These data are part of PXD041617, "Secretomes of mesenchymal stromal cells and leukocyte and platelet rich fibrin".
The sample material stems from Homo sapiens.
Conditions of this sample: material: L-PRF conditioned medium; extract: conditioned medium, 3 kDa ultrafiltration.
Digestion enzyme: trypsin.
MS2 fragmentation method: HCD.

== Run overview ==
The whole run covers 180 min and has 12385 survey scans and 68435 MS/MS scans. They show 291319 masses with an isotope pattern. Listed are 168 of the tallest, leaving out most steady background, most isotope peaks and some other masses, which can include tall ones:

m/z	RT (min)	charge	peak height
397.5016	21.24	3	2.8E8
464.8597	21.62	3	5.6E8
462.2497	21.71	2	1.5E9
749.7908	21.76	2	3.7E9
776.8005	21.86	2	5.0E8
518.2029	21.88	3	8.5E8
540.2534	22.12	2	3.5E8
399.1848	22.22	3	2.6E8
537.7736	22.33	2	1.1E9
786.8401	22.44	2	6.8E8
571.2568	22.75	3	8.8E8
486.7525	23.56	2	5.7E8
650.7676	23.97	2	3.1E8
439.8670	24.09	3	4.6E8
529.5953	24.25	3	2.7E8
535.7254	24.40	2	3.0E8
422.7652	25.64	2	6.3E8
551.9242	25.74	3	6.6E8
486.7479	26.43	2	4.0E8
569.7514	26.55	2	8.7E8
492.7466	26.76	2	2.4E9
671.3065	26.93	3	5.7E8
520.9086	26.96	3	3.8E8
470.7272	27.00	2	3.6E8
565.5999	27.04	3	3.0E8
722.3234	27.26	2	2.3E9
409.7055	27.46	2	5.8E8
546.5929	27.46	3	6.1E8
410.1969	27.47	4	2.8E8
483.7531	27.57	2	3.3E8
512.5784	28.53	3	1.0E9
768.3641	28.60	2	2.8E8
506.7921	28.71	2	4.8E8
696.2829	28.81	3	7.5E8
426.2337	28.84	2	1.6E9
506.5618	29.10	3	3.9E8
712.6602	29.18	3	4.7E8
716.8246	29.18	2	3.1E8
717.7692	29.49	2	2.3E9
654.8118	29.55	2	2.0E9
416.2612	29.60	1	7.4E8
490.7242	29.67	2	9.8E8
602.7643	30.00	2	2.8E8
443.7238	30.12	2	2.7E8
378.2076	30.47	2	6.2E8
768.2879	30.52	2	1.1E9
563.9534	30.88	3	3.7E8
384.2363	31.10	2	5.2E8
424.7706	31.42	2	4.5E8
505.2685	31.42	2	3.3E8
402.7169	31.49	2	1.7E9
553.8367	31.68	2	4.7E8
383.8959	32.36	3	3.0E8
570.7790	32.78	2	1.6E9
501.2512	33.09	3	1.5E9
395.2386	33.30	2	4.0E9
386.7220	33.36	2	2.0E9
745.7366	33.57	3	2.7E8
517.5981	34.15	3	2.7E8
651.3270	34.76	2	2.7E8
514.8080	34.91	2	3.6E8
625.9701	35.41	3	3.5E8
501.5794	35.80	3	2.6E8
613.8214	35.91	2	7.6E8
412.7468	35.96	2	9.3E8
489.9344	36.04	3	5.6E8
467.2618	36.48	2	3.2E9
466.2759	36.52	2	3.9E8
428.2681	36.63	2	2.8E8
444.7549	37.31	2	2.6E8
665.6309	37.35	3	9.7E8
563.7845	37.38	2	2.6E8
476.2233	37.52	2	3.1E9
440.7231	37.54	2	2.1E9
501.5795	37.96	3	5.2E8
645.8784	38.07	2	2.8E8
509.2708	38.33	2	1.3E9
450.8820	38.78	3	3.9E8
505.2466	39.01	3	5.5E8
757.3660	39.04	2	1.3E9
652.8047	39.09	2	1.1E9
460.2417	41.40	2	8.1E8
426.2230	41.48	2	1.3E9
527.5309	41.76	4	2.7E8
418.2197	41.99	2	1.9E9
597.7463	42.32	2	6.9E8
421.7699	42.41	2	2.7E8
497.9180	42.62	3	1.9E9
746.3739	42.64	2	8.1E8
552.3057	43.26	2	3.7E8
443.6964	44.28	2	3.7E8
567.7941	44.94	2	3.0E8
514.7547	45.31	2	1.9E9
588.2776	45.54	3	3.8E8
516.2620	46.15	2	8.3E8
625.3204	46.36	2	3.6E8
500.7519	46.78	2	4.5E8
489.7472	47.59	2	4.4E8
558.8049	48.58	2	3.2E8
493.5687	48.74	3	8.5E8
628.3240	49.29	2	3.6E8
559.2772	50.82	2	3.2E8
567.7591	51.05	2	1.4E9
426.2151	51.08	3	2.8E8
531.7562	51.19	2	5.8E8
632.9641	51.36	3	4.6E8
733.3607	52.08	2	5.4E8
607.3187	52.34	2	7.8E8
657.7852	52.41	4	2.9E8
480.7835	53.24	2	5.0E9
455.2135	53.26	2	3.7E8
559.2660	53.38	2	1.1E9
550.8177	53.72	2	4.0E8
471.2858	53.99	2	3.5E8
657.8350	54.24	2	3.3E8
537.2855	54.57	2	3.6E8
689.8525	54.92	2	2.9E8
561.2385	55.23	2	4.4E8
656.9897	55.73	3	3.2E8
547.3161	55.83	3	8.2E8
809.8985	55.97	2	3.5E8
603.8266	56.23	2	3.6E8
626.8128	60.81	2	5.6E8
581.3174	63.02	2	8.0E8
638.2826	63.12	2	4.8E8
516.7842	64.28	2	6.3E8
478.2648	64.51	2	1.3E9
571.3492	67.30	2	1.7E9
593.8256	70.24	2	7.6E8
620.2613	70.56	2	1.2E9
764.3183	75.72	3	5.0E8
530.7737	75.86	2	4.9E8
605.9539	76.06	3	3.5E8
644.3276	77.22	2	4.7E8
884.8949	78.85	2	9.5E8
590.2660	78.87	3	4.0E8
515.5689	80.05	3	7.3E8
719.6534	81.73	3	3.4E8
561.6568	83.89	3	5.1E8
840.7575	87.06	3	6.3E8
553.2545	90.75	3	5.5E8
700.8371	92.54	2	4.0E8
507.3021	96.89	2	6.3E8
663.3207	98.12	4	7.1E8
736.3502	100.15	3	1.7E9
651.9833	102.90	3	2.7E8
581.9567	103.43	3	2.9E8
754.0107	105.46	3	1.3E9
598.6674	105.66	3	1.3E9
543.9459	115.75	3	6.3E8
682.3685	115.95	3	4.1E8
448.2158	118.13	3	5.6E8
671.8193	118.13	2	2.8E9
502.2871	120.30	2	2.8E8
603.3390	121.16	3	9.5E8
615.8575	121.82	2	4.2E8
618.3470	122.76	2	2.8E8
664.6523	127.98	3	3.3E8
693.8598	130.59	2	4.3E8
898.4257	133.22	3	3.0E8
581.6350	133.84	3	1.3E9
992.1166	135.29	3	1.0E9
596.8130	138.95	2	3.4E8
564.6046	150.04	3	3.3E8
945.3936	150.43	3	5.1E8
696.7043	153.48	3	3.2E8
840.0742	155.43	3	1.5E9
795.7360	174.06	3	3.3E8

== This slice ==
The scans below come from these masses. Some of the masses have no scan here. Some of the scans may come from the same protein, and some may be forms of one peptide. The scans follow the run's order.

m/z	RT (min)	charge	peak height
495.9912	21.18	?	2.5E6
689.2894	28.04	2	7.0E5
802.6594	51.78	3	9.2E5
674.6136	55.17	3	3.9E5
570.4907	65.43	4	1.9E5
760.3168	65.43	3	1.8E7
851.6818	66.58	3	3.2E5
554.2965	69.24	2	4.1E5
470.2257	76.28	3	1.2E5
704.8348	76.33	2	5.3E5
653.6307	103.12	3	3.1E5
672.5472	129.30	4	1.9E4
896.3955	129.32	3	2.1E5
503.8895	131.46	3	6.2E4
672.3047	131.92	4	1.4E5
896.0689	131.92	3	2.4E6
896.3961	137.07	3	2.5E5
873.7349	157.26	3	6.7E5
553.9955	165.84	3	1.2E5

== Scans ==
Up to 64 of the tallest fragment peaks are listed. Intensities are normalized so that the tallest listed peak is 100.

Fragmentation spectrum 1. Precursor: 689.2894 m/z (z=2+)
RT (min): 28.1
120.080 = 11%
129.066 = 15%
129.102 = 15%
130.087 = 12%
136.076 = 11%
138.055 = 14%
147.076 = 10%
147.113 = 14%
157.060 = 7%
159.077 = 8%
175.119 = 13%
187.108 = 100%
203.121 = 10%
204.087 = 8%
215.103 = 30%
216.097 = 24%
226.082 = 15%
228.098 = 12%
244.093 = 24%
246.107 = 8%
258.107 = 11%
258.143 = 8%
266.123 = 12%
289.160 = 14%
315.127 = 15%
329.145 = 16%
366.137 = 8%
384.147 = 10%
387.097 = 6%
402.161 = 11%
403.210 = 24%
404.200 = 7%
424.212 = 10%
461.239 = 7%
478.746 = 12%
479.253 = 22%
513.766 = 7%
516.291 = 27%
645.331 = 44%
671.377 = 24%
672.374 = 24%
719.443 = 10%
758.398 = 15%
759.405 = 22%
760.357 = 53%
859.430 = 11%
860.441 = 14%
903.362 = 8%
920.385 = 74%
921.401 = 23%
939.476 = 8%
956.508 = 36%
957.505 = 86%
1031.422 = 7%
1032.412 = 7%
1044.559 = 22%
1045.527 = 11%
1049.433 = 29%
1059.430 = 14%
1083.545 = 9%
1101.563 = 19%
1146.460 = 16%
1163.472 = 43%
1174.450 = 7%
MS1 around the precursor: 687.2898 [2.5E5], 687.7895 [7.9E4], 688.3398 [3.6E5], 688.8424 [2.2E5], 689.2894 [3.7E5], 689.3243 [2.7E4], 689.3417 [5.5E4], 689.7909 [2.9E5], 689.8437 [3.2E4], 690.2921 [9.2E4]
Shortlist:
* DVNEC(+57.02)DELNNR: 99%
Explained peaks: 175.119 y1, 187.108 a2, 215.103 b2, 216.097 internal NE-CO, 226.082 internal NE-H2O, 244.093 internal NE, 289.160 y2, 329.145 b3, 403.210 y3, 516.291 y4, 645.331 y5, 760.357 y6, 903.362 y7-NH3, 920.385 y7, 1031.422 y8-H2O, 1032.412 y8-NH3, 1049.433 y8, 1146.460 y9-NH3, 1163.472 y9

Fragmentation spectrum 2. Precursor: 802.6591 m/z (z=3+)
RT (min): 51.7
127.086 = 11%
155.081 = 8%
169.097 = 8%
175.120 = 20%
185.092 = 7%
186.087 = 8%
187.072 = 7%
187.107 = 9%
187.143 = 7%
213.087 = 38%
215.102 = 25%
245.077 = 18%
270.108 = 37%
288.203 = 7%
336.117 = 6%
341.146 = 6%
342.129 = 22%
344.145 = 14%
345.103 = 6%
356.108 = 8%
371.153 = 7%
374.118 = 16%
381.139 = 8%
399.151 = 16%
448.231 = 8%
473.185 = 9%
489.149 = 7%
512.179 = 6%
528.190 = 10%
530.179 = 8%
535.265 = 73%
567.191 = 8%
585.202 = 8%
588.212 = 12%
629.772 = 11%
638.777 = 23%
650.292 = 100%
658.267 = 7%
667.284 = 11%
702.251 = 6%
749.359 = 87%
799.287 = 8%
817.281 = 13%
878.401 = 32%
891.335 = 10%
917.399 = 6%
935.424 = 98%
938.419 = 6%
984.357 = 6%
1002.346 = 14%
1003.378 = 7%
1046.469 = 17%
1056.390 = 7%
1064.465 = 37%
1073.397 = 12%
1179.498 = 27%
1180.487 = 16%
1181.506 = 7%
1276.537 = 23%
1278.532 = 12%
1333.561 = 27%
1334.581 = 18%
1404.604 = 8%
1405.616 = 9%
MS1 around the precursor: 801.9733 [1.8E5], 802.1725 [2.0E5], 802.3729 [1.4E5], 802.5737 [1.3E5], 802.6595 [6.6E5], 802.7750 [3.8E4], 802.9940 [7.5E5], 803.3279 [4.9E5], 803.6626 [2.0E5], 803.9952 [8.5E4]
Shortlist:
* VDEEDGGDGQAGPDEGEVDSC(+57.02)LR: 99%
Explained peaks: 127.086 internal GP-CO, 155.081 internal GP, 175.120 y1, 185.092 internal PD-CO, 186.087 internal GQ, 187.072 internal EG, 187.107 a2, 213.087 internal PD, 215.102 b2, 245.077 internal DE, 270.108 internal GPD, 288.203 y2, 341.146 internal AGPD, 342.129 internal PDE, 344.145 b3, 345.103 internal DGGD, 356.108 internal DEE-H2O, 374.118 internal DEE, 399.151 internal GPDE, 448.231 y3, 473.185 b4, 489.149 internal DEED, 528.190 internal PDEGE, 535.265 y4, 588.212 b5, 629.772 y11-H2O++, 638.777 y11++, 650.292 y5, 667.284 y12++, 702.251 b7, 749.359 y6, 817.281 b8, 878.401 y7, 935.424 y8, 984.357 b10-H2O, 1064.465 y9, 1073.397 b11, 1179.498 y10, 1276.537 y11, 1333.561 y12, 1404.604 y13, 1405.616 y13 isotope

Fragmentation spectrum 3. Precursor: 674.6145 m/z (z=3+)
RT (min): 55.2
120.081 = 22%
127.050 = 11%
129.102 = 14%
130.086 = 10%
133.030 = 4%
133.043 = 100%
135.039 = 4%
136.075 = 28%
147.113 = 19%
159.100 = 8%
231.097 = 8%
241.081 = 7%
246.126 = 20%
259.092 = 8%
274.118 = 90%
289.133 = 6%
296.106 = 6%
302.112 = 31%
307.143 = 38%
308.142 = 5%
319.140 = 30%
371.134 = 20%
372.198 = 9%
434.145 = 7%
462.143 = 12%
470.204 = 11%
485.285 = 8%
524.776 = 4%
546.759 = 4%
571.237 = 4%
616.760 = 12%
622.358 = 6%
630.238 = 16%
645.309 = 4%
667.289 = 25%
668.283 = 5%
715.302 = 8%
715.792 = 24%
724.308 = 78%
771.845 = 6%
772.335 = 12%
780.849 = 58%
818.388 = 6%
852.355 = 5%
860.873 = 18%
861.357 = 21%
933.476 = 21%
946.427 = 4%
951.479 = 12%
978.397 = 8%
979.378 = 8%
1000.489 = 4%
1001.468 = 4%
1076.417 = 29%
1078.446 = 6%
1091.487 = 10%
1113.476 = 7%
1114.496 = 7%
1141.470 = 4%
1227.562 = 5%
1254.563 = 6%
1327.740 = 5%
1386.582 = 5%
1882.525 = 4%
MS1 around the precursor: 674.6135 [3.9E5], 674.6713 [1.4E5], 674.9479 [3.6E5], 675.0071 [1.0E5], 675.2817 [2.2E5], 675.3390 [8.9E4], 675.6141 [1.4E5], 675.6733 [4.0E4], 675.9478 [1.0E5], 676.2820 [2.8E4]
Shortlist:
* N(-17.03)GFC(+57.02)LNTRPGYEC(+57.02)YC(+57.02)K: 50%
* NGFC(+57.02)LN(-17.03)TRPGYEC(+57.02)YC(+57.02)K: 20%
* something unlisted: 30%
Explained peaks (first sequence): 120.081 F immonium, 127.050 a2, 129.102 y1-H2O, 130.086 y1-NH3, 133.043 C(cam) immonium, 136.075 Y immonium, 147.113 y1, 274.118 a3, 289.133 y2-H2O, 302.112 b3, 307.143 y2, 371.134 y5-H2O++, 372.198 internal NTR, 462.143 b4, 470.204 y3, 485.285 internal LNTR, 616.760 y9++, 630.238 y4, 667.289 y10++, 715.302 y11-H2O++, 715.792 y11-NH3++, 724.308 y11++, 771.845 y12-H2O++, 772.335 y12-NH3++, 780.849 y12++, 852.355 y13-NH3++, 860.873 y13++, 946.427 b8, 979.378 y7, 1076.417 y8

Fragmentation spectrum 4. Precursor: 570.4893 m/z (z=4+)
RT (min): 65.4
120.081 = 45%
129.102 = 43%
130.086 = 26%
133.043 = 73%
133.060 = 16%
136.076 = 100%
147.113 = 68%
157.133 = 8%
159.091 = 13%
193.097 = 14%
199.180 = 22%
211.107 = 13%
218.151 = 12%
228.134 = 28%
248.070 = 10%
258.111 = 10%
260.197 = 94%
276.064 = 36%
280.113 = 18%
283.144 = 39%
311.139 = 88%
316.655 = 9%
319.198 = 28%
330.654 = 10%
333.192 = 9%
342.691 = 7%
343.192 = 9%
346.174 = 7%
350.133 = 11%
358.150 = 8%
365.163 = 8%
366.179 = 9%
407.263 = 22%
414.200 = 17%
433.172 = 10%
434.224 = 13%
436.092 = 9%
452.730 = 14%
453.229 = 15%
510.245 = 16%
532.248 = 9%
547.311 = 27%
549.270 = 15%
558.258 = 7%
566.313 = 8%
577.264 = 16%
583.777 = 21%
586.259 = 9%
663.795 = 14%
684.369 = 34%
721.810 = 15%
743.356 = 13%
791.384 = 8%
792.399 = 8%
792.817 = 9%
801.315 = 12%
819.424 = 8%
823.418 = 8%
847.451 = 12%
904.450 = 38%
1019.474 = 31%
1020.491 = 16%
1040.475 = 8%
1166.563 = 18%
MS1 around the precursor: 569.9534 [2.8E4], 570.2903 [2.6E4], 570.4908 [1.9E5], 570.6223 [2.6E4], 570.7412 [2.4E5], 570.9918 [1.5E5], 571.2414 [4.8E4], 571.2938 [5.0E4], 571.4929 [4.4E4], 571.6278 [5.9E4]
Shortlist:
* VQEGYTC(+57.02)DC(+57.02)FDGYHLDTAK: 99%
Explained peaks: 120.081 F immonium, 129.102 y1-H2O, 130.086 y1-NH3, 133.043 C(cam) immonium, 136.076 Y immonium, 147.113 y1, 211.107 b2-NH3, 218.151 y2, 228.134 b2, 248.070 internal C(+57.02)D-CO, 258.111 internal QE, 276.064 internal C(+57.02)D, 283.144 y7+++, 319.198 y3, 342.691 y6++, 350.133 internal EGY, 358.150 internal GYH, 366.179 internal HLD, 414.200 b4, 434.224 y4, 452.730 y8++, 453.229 y8++ isotope, 510.245 y9++, 547.311 y5, 549.270 a5, 577.264 b5, 583.777 y10++, 663.795 y11++, 684.369 y6, 792.817 y13-NH3++, 801.315 y13++, 904.450 y8, 1019.474 y9, 1166.563 y10

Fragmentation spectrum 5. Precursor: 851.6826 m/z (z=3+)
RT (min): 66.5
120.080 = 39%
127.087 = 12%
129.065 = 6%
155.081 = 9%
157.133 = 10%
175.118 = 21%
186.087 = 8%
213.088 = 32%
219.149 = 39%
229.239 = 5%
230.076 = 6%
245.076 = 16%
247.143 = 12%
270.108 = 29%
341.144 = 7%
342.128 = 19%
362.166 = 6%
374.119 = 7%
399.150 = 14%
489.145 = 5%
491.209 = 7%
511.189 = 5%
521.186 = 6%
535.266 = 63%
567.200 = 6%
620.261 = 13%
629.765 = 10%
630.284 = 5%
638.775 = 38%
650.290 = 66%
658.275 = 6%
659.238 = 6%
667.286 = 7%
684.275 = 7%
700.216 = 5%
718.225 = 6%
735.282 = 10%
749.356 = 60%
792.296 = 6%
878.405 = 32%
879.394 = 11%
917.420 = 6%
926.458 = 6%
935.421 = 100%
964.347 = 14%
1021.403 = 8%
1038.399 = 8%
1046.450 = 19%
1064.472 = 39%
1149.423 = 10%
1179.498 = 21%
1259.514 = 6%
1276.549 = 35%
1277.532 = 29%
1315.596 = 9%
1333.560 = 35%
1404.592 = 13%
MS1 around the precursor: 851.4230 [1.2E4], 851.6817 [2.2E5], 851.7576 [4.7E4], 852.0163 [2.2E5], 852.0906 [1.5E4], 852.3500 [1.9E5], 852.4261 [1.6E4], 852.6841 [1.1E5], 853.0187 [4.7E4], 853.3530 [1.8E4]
Relative to scan 2, the neutral mass is about 147.07 Da heavier. Recurring here: that scan's y8, y9, y10, y11, y11++, y12, y12++ and y13. Moved by the same mass: scan 2's b2 to 362.166 (b3 here), b3 to 491.209 (b4 here), b4 to 620.261 (b5 here), b5 to 735.282 (b6 here), b8 to 964.347 (b9 here).
Shortlist:
* FVDEEDGGDGQAGPDEGEVDSC(+57.02)LR: 99%
Explained peaks: 120.080 F immonium, 127.087 internal GP-CO, 129.065 internal AG, 155.081 internal GP, 175.118 y1, 186.087 internal GQ, 213.088 internal PD, 219.149 a2, 230.076 internal DGG, 245.076 internal DE, 247.143 b2, 270.108 internal GPD, 341.144 internal AGPD, 342.128 internal PDE, 362.166 b3, 374.119 internal DEE, 399.150 internal GPDE, 489.145 internal DEED, 491.209 b4, 535.266 y4, 620.261 b5, 629.765 y11-H2O++, 638.775 y11++, 650.290 y5, 658.275 y12-H2O++, 667.286 y12++, 735.282 b6, 749.356 y6, 792.296 b7, 878.405 y7, 917.420 y8-H2O, 935.421 y8, 964.347 b9, 1046.450 y9-H2O, 1064.472 y9, 1149.423 b11, 1179.498 y10, 1259.514 y11-NH3, 1276.549 y11, 1333.560 y12, 1404.592 y13

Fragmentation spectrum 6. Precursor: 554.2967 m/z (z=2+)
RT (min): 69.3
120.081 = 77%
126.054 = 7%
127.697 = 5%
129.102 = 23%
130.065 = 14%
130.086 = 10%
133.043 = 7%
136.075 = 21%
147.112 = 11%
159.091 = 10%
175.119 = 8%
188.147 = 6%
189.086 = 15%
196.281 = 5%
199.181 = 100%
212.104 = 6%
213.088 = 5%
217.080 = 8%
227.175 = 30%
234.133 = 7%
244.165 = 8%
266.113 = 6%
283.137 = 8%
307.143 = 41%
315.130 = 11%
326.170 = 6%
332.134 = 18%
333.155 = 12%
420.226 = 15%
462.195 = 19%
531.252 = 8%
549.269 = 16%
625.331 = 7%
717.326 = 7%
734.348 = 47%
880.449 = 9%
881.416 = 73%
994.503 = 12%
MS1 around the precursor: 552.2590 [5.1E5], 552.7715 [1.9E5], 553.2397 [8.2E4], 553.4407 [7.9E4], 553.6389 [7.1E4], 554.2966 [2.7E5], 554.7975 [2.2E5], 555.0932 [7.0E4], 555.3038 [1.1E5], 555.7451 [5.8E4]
Shortlist:
* LLFGQEIC(+57.02)K: 99%
Explained peaks: 120.081 F immonium, 129.102 y1-H2O, 130.086 y1-NH3, 133.043 C(cam) immonium, 147.112 y1, 199.181 a2, 227.175 b2, 307.143 y2, 315.130 internal GQE, 333.155 internal FGQ, 420.226 y3, 462.195 internal FGQE, 549.269 y4, 717.326 y6-NH3, 734.348 y6, 881.416 y7, 994.503 y8

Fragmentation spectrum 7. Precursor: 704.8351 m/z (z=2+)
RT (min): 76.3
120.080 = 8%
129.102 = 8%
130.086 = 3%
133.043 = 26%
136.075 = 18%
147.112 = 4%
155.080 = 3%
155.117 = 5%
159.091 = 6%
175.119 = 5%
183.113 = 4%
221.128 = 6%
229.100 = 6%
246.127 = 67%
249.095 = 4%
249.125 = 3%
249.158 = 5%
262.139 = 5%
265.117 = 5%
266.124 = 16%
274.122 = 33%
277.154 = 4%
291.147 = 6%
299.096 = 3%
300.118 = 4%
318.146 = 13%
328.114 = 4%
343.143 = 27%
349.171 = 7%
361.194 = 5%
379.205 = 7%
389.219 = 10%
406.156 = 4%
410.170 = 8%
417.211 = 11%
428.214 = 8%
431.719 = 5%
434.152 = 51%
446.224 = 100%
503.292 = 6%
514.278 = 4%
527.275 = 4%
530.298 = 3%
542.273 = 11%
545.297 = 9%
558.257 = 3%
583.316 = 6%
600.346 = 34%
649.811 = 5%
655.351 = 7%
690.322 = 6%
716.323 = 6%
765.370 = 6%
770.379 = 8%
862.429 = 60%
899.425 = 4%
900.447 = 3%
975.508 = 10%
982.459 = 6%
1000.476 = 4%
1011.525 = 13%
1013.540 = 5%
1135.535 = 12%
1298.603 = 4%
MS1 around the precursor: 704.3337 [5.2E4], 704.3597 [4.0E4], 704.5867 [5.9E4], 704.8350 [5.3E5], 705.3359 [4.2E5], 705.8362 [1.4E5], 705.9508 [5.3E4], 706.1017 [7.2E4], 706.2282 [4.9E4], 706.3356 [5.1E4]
Shortlist:
* C(+57.02)LC(+57.02)LPGYVPSDK: 99%
Explained peaks: 129.102 y1-H2O, 130.086 y1-NH3, 133.043 a1, 136.075 Y immonium, 147.112 y1, 155.080 internal PG, 246.127 a2, 262.139 y2, 274.122 b2, 300.118 internal PSD, 318.146 internal PGY, 349.171 y3, 406.156 a3, 417.211 internal PGYV, 428.214 y4-H2O, 431.719 y8++, 434.152 b3, 446.224 y4, 527.275 y5-H2O, 545.297 y5, 765.370 y7, 862.429 y8, 975.508 y9, 1135.535 y10

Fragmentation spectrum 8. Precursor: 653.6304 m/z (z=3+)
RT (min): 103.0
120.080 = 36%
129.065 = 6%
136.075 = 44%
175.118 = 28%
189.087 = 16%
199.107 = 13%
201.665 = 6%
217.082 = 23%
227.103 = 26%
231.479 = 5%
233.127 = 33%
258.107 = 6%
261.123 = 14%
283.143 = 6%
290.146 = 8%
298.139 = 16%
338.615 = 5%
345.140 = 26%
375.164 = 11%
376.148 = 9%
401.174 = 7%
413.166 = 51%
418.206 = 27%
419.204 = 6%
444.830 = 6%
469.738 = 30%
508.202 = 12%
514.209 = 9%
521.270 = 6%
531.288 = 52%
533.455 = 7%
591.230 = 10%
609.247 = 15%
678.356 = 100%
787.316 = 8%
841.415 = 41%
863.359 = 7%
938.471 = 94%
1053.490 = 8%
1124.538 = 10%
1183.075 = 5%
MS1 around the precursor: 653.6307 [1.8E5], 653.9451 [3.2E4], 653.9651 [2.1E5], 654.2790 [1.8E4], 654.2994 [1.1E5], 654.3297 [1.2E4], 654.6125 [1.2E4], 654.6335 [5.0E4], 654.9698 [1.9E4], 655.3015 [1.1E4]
Shortlist:
* SEQYTPEADPYFIQDR: 99%
Explained peaks: 120.080 F immonium, 136.075 Y immonium, 175.118 y1, 189.087 a2, 199.107 internal TP, 217.082 b2, 227.103 internal PE, 233.127 internal PY-CO, 258.107 internal EQ, 261.123 internal PY, 290.146 y2, 298.139 internal PEA, 345.140 b3, 376.148 internal DPY, 401.174 y3-NH3, 413.166 internal PEAD, 418.206 y3, 469.738 y7++, 508.202 b4, 531.288 y4, 591.230 b5-H2O, 609.247 b5, 678.356 y5, 841.415 y6, 938.471 y7, 1053.490 y8, 1124.538 y9

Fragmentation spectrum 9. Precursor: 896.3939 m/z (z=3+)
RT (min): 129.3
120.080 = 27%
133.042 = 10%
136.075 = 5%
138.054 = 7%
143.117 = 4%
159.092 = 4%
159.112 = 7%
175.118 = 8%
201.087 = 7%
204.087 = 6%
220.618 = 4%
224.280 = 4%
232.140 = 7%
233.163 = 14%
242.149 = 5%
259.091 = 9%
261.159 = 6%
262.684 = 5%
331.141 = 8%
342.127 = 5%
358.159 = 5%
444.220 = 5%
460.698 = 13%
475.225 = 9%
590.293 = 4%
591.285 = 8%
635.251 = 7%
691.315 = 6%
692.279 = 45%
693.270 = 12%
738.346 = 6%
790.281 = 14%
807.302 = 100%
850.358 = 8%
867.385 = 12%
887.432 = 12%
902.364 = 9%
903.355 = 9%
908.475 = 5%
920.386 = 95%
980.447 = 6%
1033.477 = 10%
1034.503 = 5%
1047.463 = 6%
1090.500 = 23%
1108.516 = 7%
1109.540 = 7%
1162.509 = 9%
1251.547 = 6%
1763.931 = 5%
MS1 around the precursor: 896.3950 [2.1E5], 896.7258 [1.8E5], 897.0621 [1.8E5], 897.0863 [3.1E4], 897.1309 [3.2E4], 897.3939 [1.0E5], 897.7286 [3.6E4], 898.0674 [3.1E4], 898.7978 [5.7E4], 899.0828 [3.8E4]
Shortlist:
* FLNSFEELQAEEC(+57.02)GILN(+0.98)GC(+57.02)ENGR: 98%
Explained peaks: 120.080 F immonium, 133.042 C(cam) immonium, 175.118 y1, 201.087 internal AE, 232.140 y2, 233.163 a2, 242.149 internal LQ, 259.091 internal EE, 261.159 b2, 331.141 internal C(+57.02)GI, 444.220 b4-H2O, 460.698 y8++, 475.225 y4, 591.285 b5-H2O, 635.251 y5, 692.279 y6, 738.346 b6, 790.281 y7-NH3, 807.302 y7, 850.358 b7-NH3, 867.385 b7, 902.364 y8-H2O, 903.355 y8-NH3, 920.386 y8, 1033.477 y9, 1090.500 y10, 1108.516 b9

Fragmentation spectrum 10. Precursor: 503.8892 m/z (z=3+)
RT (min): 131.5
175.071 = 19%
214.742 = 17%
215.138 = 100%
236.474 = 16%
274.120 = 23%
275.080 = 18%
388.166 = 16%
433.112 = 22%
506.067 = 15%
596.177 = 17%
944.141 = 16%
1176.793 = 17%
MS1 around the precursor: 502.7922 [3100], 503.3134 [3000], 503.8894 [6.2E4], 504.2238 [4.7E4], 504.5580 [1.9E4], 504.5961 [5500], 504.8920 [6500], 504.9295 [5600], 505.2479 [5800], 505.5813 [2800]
Shortlist:
* DSDDYAQLC(+57.02)NIPV: 85%
* something unlisted: 15%
Explained peaks: 175.071 a2, 215.138 y2, 274.120 internal LC(+57.02), 275.080 internal C(+57.02)N, 388.166 internal LC(+57.02)N, 433.112 b4, 596.177 b5

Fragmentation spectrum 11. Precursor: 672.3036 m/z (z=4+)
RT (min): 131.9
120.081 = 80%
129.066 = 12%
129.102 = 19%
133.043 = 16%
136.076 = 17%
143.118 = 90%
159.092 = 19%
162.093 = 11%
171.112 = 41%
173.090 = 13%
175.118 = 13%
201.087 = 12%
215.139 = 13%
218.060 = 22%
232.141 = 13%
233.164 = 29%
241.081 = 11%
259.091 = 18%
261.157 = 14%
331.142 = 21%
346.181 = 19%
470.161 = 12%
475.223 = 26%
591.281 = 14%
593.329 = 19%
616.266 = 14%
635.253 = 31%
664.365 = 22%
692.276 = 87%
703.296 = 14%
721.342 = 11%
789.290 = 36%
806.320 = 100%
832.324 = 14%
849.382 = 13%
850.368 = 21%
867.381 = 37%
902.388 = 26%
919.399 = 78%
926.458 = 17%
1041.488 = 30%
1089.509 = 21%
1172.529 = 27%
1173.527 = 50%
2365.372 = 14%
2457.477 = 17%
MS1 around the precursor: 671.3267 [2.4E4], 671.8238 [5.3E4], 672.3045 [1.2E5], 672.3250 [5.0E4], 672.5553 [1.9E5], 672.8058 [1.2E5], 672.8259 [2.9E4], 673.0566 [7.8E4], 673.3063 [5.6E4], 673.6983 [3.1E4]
Relative to scan 9, the neutral mass is about 0.97 Da lighter. Shared peaks include that scan's b2, b7, y1, y2, y4, y5 and y6. Moved by the same mass: scan 9's y7 to 806.320, y8 to 919.399, y10 to 1089.509.
Shortlist:
* FLNSFEELQAEEC(+57.02)GILNGC(+57.02)ENGR: 99%
Explained peaks: 120.081 F immonium, 133.043 C(cam) immonium, 143.118 internal GI-CO, 171.112 internal GI, 173.090 internal AE-CO, 175.118 y1, 201.087 internal AE, 218.060 internal C(+57.02)G, 232.141 y2, 233.164 a2, 241.081 internal EE-H2O, 259.091 internal EE, 261.157 b2, 331.142 internal C(+57.02)GI, 346.181 y3, 475.223 y4, 591.281 b5-H2O, 616.266 y11-H2O++, 635.253 y5, 692.276 y6, 789.290 y7-NH3, 806.320 y7, 849.382 b7-H2O, 850.368 b7-NH3, 867.381 b7, 919.399 y8, 1089.509 y10

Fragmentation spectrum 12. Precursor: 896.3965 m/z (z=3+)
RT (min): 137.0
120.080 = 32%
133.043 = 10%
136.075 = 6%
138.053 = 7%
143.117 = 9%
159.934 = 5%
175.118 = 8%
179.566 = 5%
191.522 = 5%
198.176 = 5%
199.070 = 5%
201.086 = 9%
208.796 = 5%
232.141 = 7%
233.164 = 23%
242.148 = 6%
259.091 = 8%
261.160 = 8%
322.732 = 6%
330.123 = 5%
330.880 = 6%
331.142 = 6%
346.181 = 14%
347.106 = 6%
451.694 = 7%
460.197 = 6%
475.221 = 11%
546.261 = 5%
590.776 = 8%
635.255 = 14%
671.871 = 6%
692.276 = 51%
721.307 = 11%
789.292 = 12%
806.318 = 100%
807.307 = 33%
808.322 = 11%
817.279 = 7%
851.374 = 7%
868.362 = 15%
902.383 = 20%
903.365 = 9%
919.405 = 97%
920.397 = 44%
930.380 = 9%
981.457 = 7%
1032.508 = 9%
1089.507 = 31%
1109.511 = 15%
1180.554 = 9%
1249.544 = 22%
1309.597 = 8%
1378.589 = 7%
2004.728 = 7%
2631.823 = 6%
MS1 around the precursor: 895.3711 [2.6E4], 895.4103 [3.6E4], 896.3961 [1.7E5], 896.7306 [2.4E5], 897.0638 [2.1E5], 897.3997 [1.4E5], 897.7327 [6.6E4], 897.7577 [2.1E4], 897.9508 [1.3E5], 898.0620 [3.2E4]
The same precursor as scan 9, but 8 min later. A modification may sit on another residue here, which would move the fragments between the two sites. Shared peaks include scan 9's b2, y1, y2, y4, y5 and y6.
Shortlist:
* FLN(+0.98)SFEELQAEEC(+57.02)GILNGC(+57.02)ENGR: 90%
Explained peaks: 120.080 F immonium, 133.043 C(cam) immonium, 175.118 y1, 201.086 internal AE, 232.141 y2, 233.164 a2, 242.148 internal LQ, 259.091 internal EE, 261.160 b2, 331.142 internal C(+57.02)GI, 346.181 y3, 451.694 y8-NH3++, 475.221 y4, 635.255 y5, 692.276 y6, 721.307 b6-H2O, 789.292 y7-NH3, 806.318 y7, 868.362 b7, 902.383 y8-NH3, 919.405 y8, 981.457 b8, 1089.507 y10, 1109.511 b9, 1180.554 b10, 1249.544 y11, 1309.597 b11, 1378.589 y12

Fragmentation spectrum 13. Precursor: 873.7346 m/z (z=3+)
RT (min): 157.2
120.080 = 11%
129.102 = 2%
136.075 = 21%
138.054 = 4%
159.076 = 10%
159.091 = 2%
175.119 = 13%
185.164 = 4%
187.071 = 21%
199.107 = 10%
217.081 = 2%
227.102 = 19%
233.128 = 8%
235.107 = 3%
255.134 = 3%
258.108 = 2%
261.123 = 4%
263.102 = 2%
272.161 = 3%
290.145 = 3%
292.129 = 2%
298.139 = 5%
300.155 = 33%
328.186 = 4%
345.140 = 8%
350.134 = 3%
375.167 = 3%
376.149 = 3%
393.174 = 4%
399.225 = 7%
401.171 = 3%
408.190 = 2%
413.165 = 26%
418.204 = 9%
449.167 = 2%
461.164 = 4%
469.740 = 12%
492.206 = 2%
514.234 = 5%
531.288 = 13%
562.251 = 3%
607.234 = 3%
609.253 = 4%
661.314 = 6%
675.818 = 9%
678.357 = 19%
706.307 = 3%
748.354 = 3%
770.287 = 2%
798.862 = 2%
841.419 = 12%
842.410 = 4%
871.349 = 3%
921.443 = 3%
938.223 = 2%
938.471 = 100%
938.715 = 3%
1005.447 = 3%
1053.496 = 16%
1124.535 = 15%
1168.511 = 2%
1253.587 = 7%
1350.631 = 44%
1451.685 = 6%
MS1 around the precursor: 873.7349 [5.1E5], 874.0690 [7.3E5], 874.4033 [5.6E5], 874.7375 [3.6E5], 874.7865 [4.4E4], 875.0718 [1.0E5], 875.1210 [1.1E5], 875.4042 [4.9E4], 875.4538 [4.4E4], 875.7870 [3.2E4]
Against scan 8, this peptide measures about 660.31 Da heavier. The peaks in common include scan 8's y3, y4, y5, y6, y7, y7++, y8 and y9. Shifted by that mass: that scan's b3 to 1005.447 (b9 here), b4 to 1168.511 (b10 here).
Shortlist:
* DALVDFSEQYTPEADPYFIQDR: 99%
Explained peaks: 120.080 F immonium, 136.075 Y immonium, 159.076 a2, 175.119 y1, 187.071 b2, 199.107 internal TP, 217.081 internal SE, 227.102 internal PE, 233.128 internal PY-CO, 235.107 internal FS, 258.108 internal EQ, 261.123 internal PY, 263.102 internal DF, 272.161 a3, 290.145 y2, 292.129 internal QY, 298.139 internal PEA, 300.155 b3, 328.186 internal LVD, 345.140 internal SEQ, 350.134 internal DFS, 375.167 internal QYT-H2O, 376.149 internal DPY, 393.174 internal QYT, 399.225 b4, 408.190 internal PYF, 413.165 internal PEAD, 418.204 y3, 469.740 y7++, 492.206 internal FSEQ, 531.288 y4, 661.314 b6, 675.818 y11++, 678.357 y5, 748.354 b7, 798.862 y13-H2O++, 841.419 y6, 921.443 y7-NH3, 938.471 y7, 1005.447 b9, 1053.496 y8, 1124.535 y9, 1168.511 b10, 1253.587 y10, 1350.631 y11, 1451.685 y12

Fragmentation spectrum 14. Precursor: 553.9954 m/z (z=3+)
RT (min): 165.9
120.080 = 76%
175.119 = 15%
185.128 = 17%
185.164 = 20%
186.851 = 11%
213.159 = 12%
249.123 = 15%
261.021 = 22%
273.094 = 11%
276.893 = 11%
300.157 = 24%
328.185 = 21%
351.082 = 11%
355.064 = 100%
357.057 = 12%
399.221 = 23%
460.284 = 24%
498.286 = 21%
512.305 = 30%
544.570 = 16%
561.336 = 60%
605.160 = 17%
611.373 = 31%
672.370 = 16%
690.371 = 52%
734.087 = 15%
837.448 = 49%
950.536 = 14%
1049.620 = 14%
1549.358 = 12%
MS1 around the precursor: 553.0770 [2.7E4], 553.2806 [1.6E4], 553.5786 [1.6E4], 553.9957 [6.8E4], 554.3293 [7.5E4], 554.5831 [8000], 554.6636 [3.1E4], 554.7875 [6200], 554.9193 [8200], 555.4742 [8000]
Shortlist:
* VLDLAVVLFETATLR: 99%
Explained peaks: 120.080 F immonium, 175.119 y1, 185.128 internal LA, 185.164 a2, 213.159 b2, 300.157 internal DLA, 328.185 b3, 399.221 internal DLAV, 460.284 y4, 512.305 b5, 561.336 y5, 611.373 b6, 672.370 y6-H2O, 690.371 y6, 837.448 y7, 950.536 y8

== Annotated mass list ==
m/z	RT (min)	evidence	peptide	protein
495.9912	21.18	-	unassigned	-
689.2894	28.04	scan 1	DVNEC(+57.02)DELNNR	LTBP1
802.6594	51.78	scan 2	VDEEDGGDGQAGPDEGEVDSC(+57.02)LR	ARPC5
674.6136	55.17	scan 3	N(-17.03)GFC(+57.02)LNTRPGYEC(+57.02)YC(+57.02)K (uncertain)	LTBP1, if the peptide is right
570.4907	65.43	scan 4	VQEGYTC(+57.02)DC(+57.02)FDGYHLDTAK	LTBP1
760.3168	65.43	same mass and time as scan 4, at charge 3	VQEGYTC(+57.02)DC(+57.02)FDGYHLDTAK	LTBP1
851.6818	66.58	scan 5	FVDEEDGGDGQAGPDEGEVDSC(+57.02)LR	ARPC5
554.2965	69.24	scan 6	LLFGQEIC(+57.02)K	LTBP1
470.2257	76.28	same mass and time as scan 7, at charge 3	C(+57.02)LC(+57.02)LPGYVPSDK	LTBP1
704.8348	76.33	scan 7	C(+57.02)LC(+57.02)LPGYVPSDK	LTBP1
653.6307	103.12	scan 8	SEQYTPEADPYFIQDR	LTBP1
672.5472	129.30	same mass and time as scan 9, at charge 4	FLNSFEELQAEEC(+57.02)GILN(+0.98)GC(+57.02)ENGR	LTBP1
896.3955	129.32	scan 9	FLNSFEELQAEEC(+57.02)GILN(+0.98)GC(+57.02)ENGR	LTBP1
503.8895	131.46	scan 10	DSDDYAQLC(+57.02)NIPV	LTBP1
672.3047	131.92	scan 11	FLNSFEELQAEEC(+57.02)GILNGC(+57.02)ENGR	LTBP1
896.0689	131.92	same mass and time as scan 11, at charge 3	FLNSFEELQAEEC(+57.02)GILNGC(+57.02)ENGR	LTBP1
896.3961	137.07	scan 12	FLN(+0.98)SFEELQAEEC(+57.02)GILNGC(+57.02)ENGR	LTBP1
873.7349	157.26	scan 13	DALVDFSEQYTPEADPYFIQDR	LTBP1
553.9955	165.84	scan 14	VLDLAVVLFETATLR	HSP90B1

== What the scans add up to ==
- Scans 1, 4, 6, 7, 8, 9, 10, 11, 12 and 13: 8 peptides of Latent-transforming growth factor beta-binding protein 1 (LTBP1, Q14766). These scans cover residues 1429-1437, 1569-1581, 1591-1635, 1639-1657, 1662-1672 and 1690-1701 of its 1721 residues. Scan 3 may belong here too.
- Scans 2 and 5: 2 peptides of Actin-related protein 2/3 complex subunit 5 (ARPC5, O15511). These scans cover residues 24-47 of its 151 residues.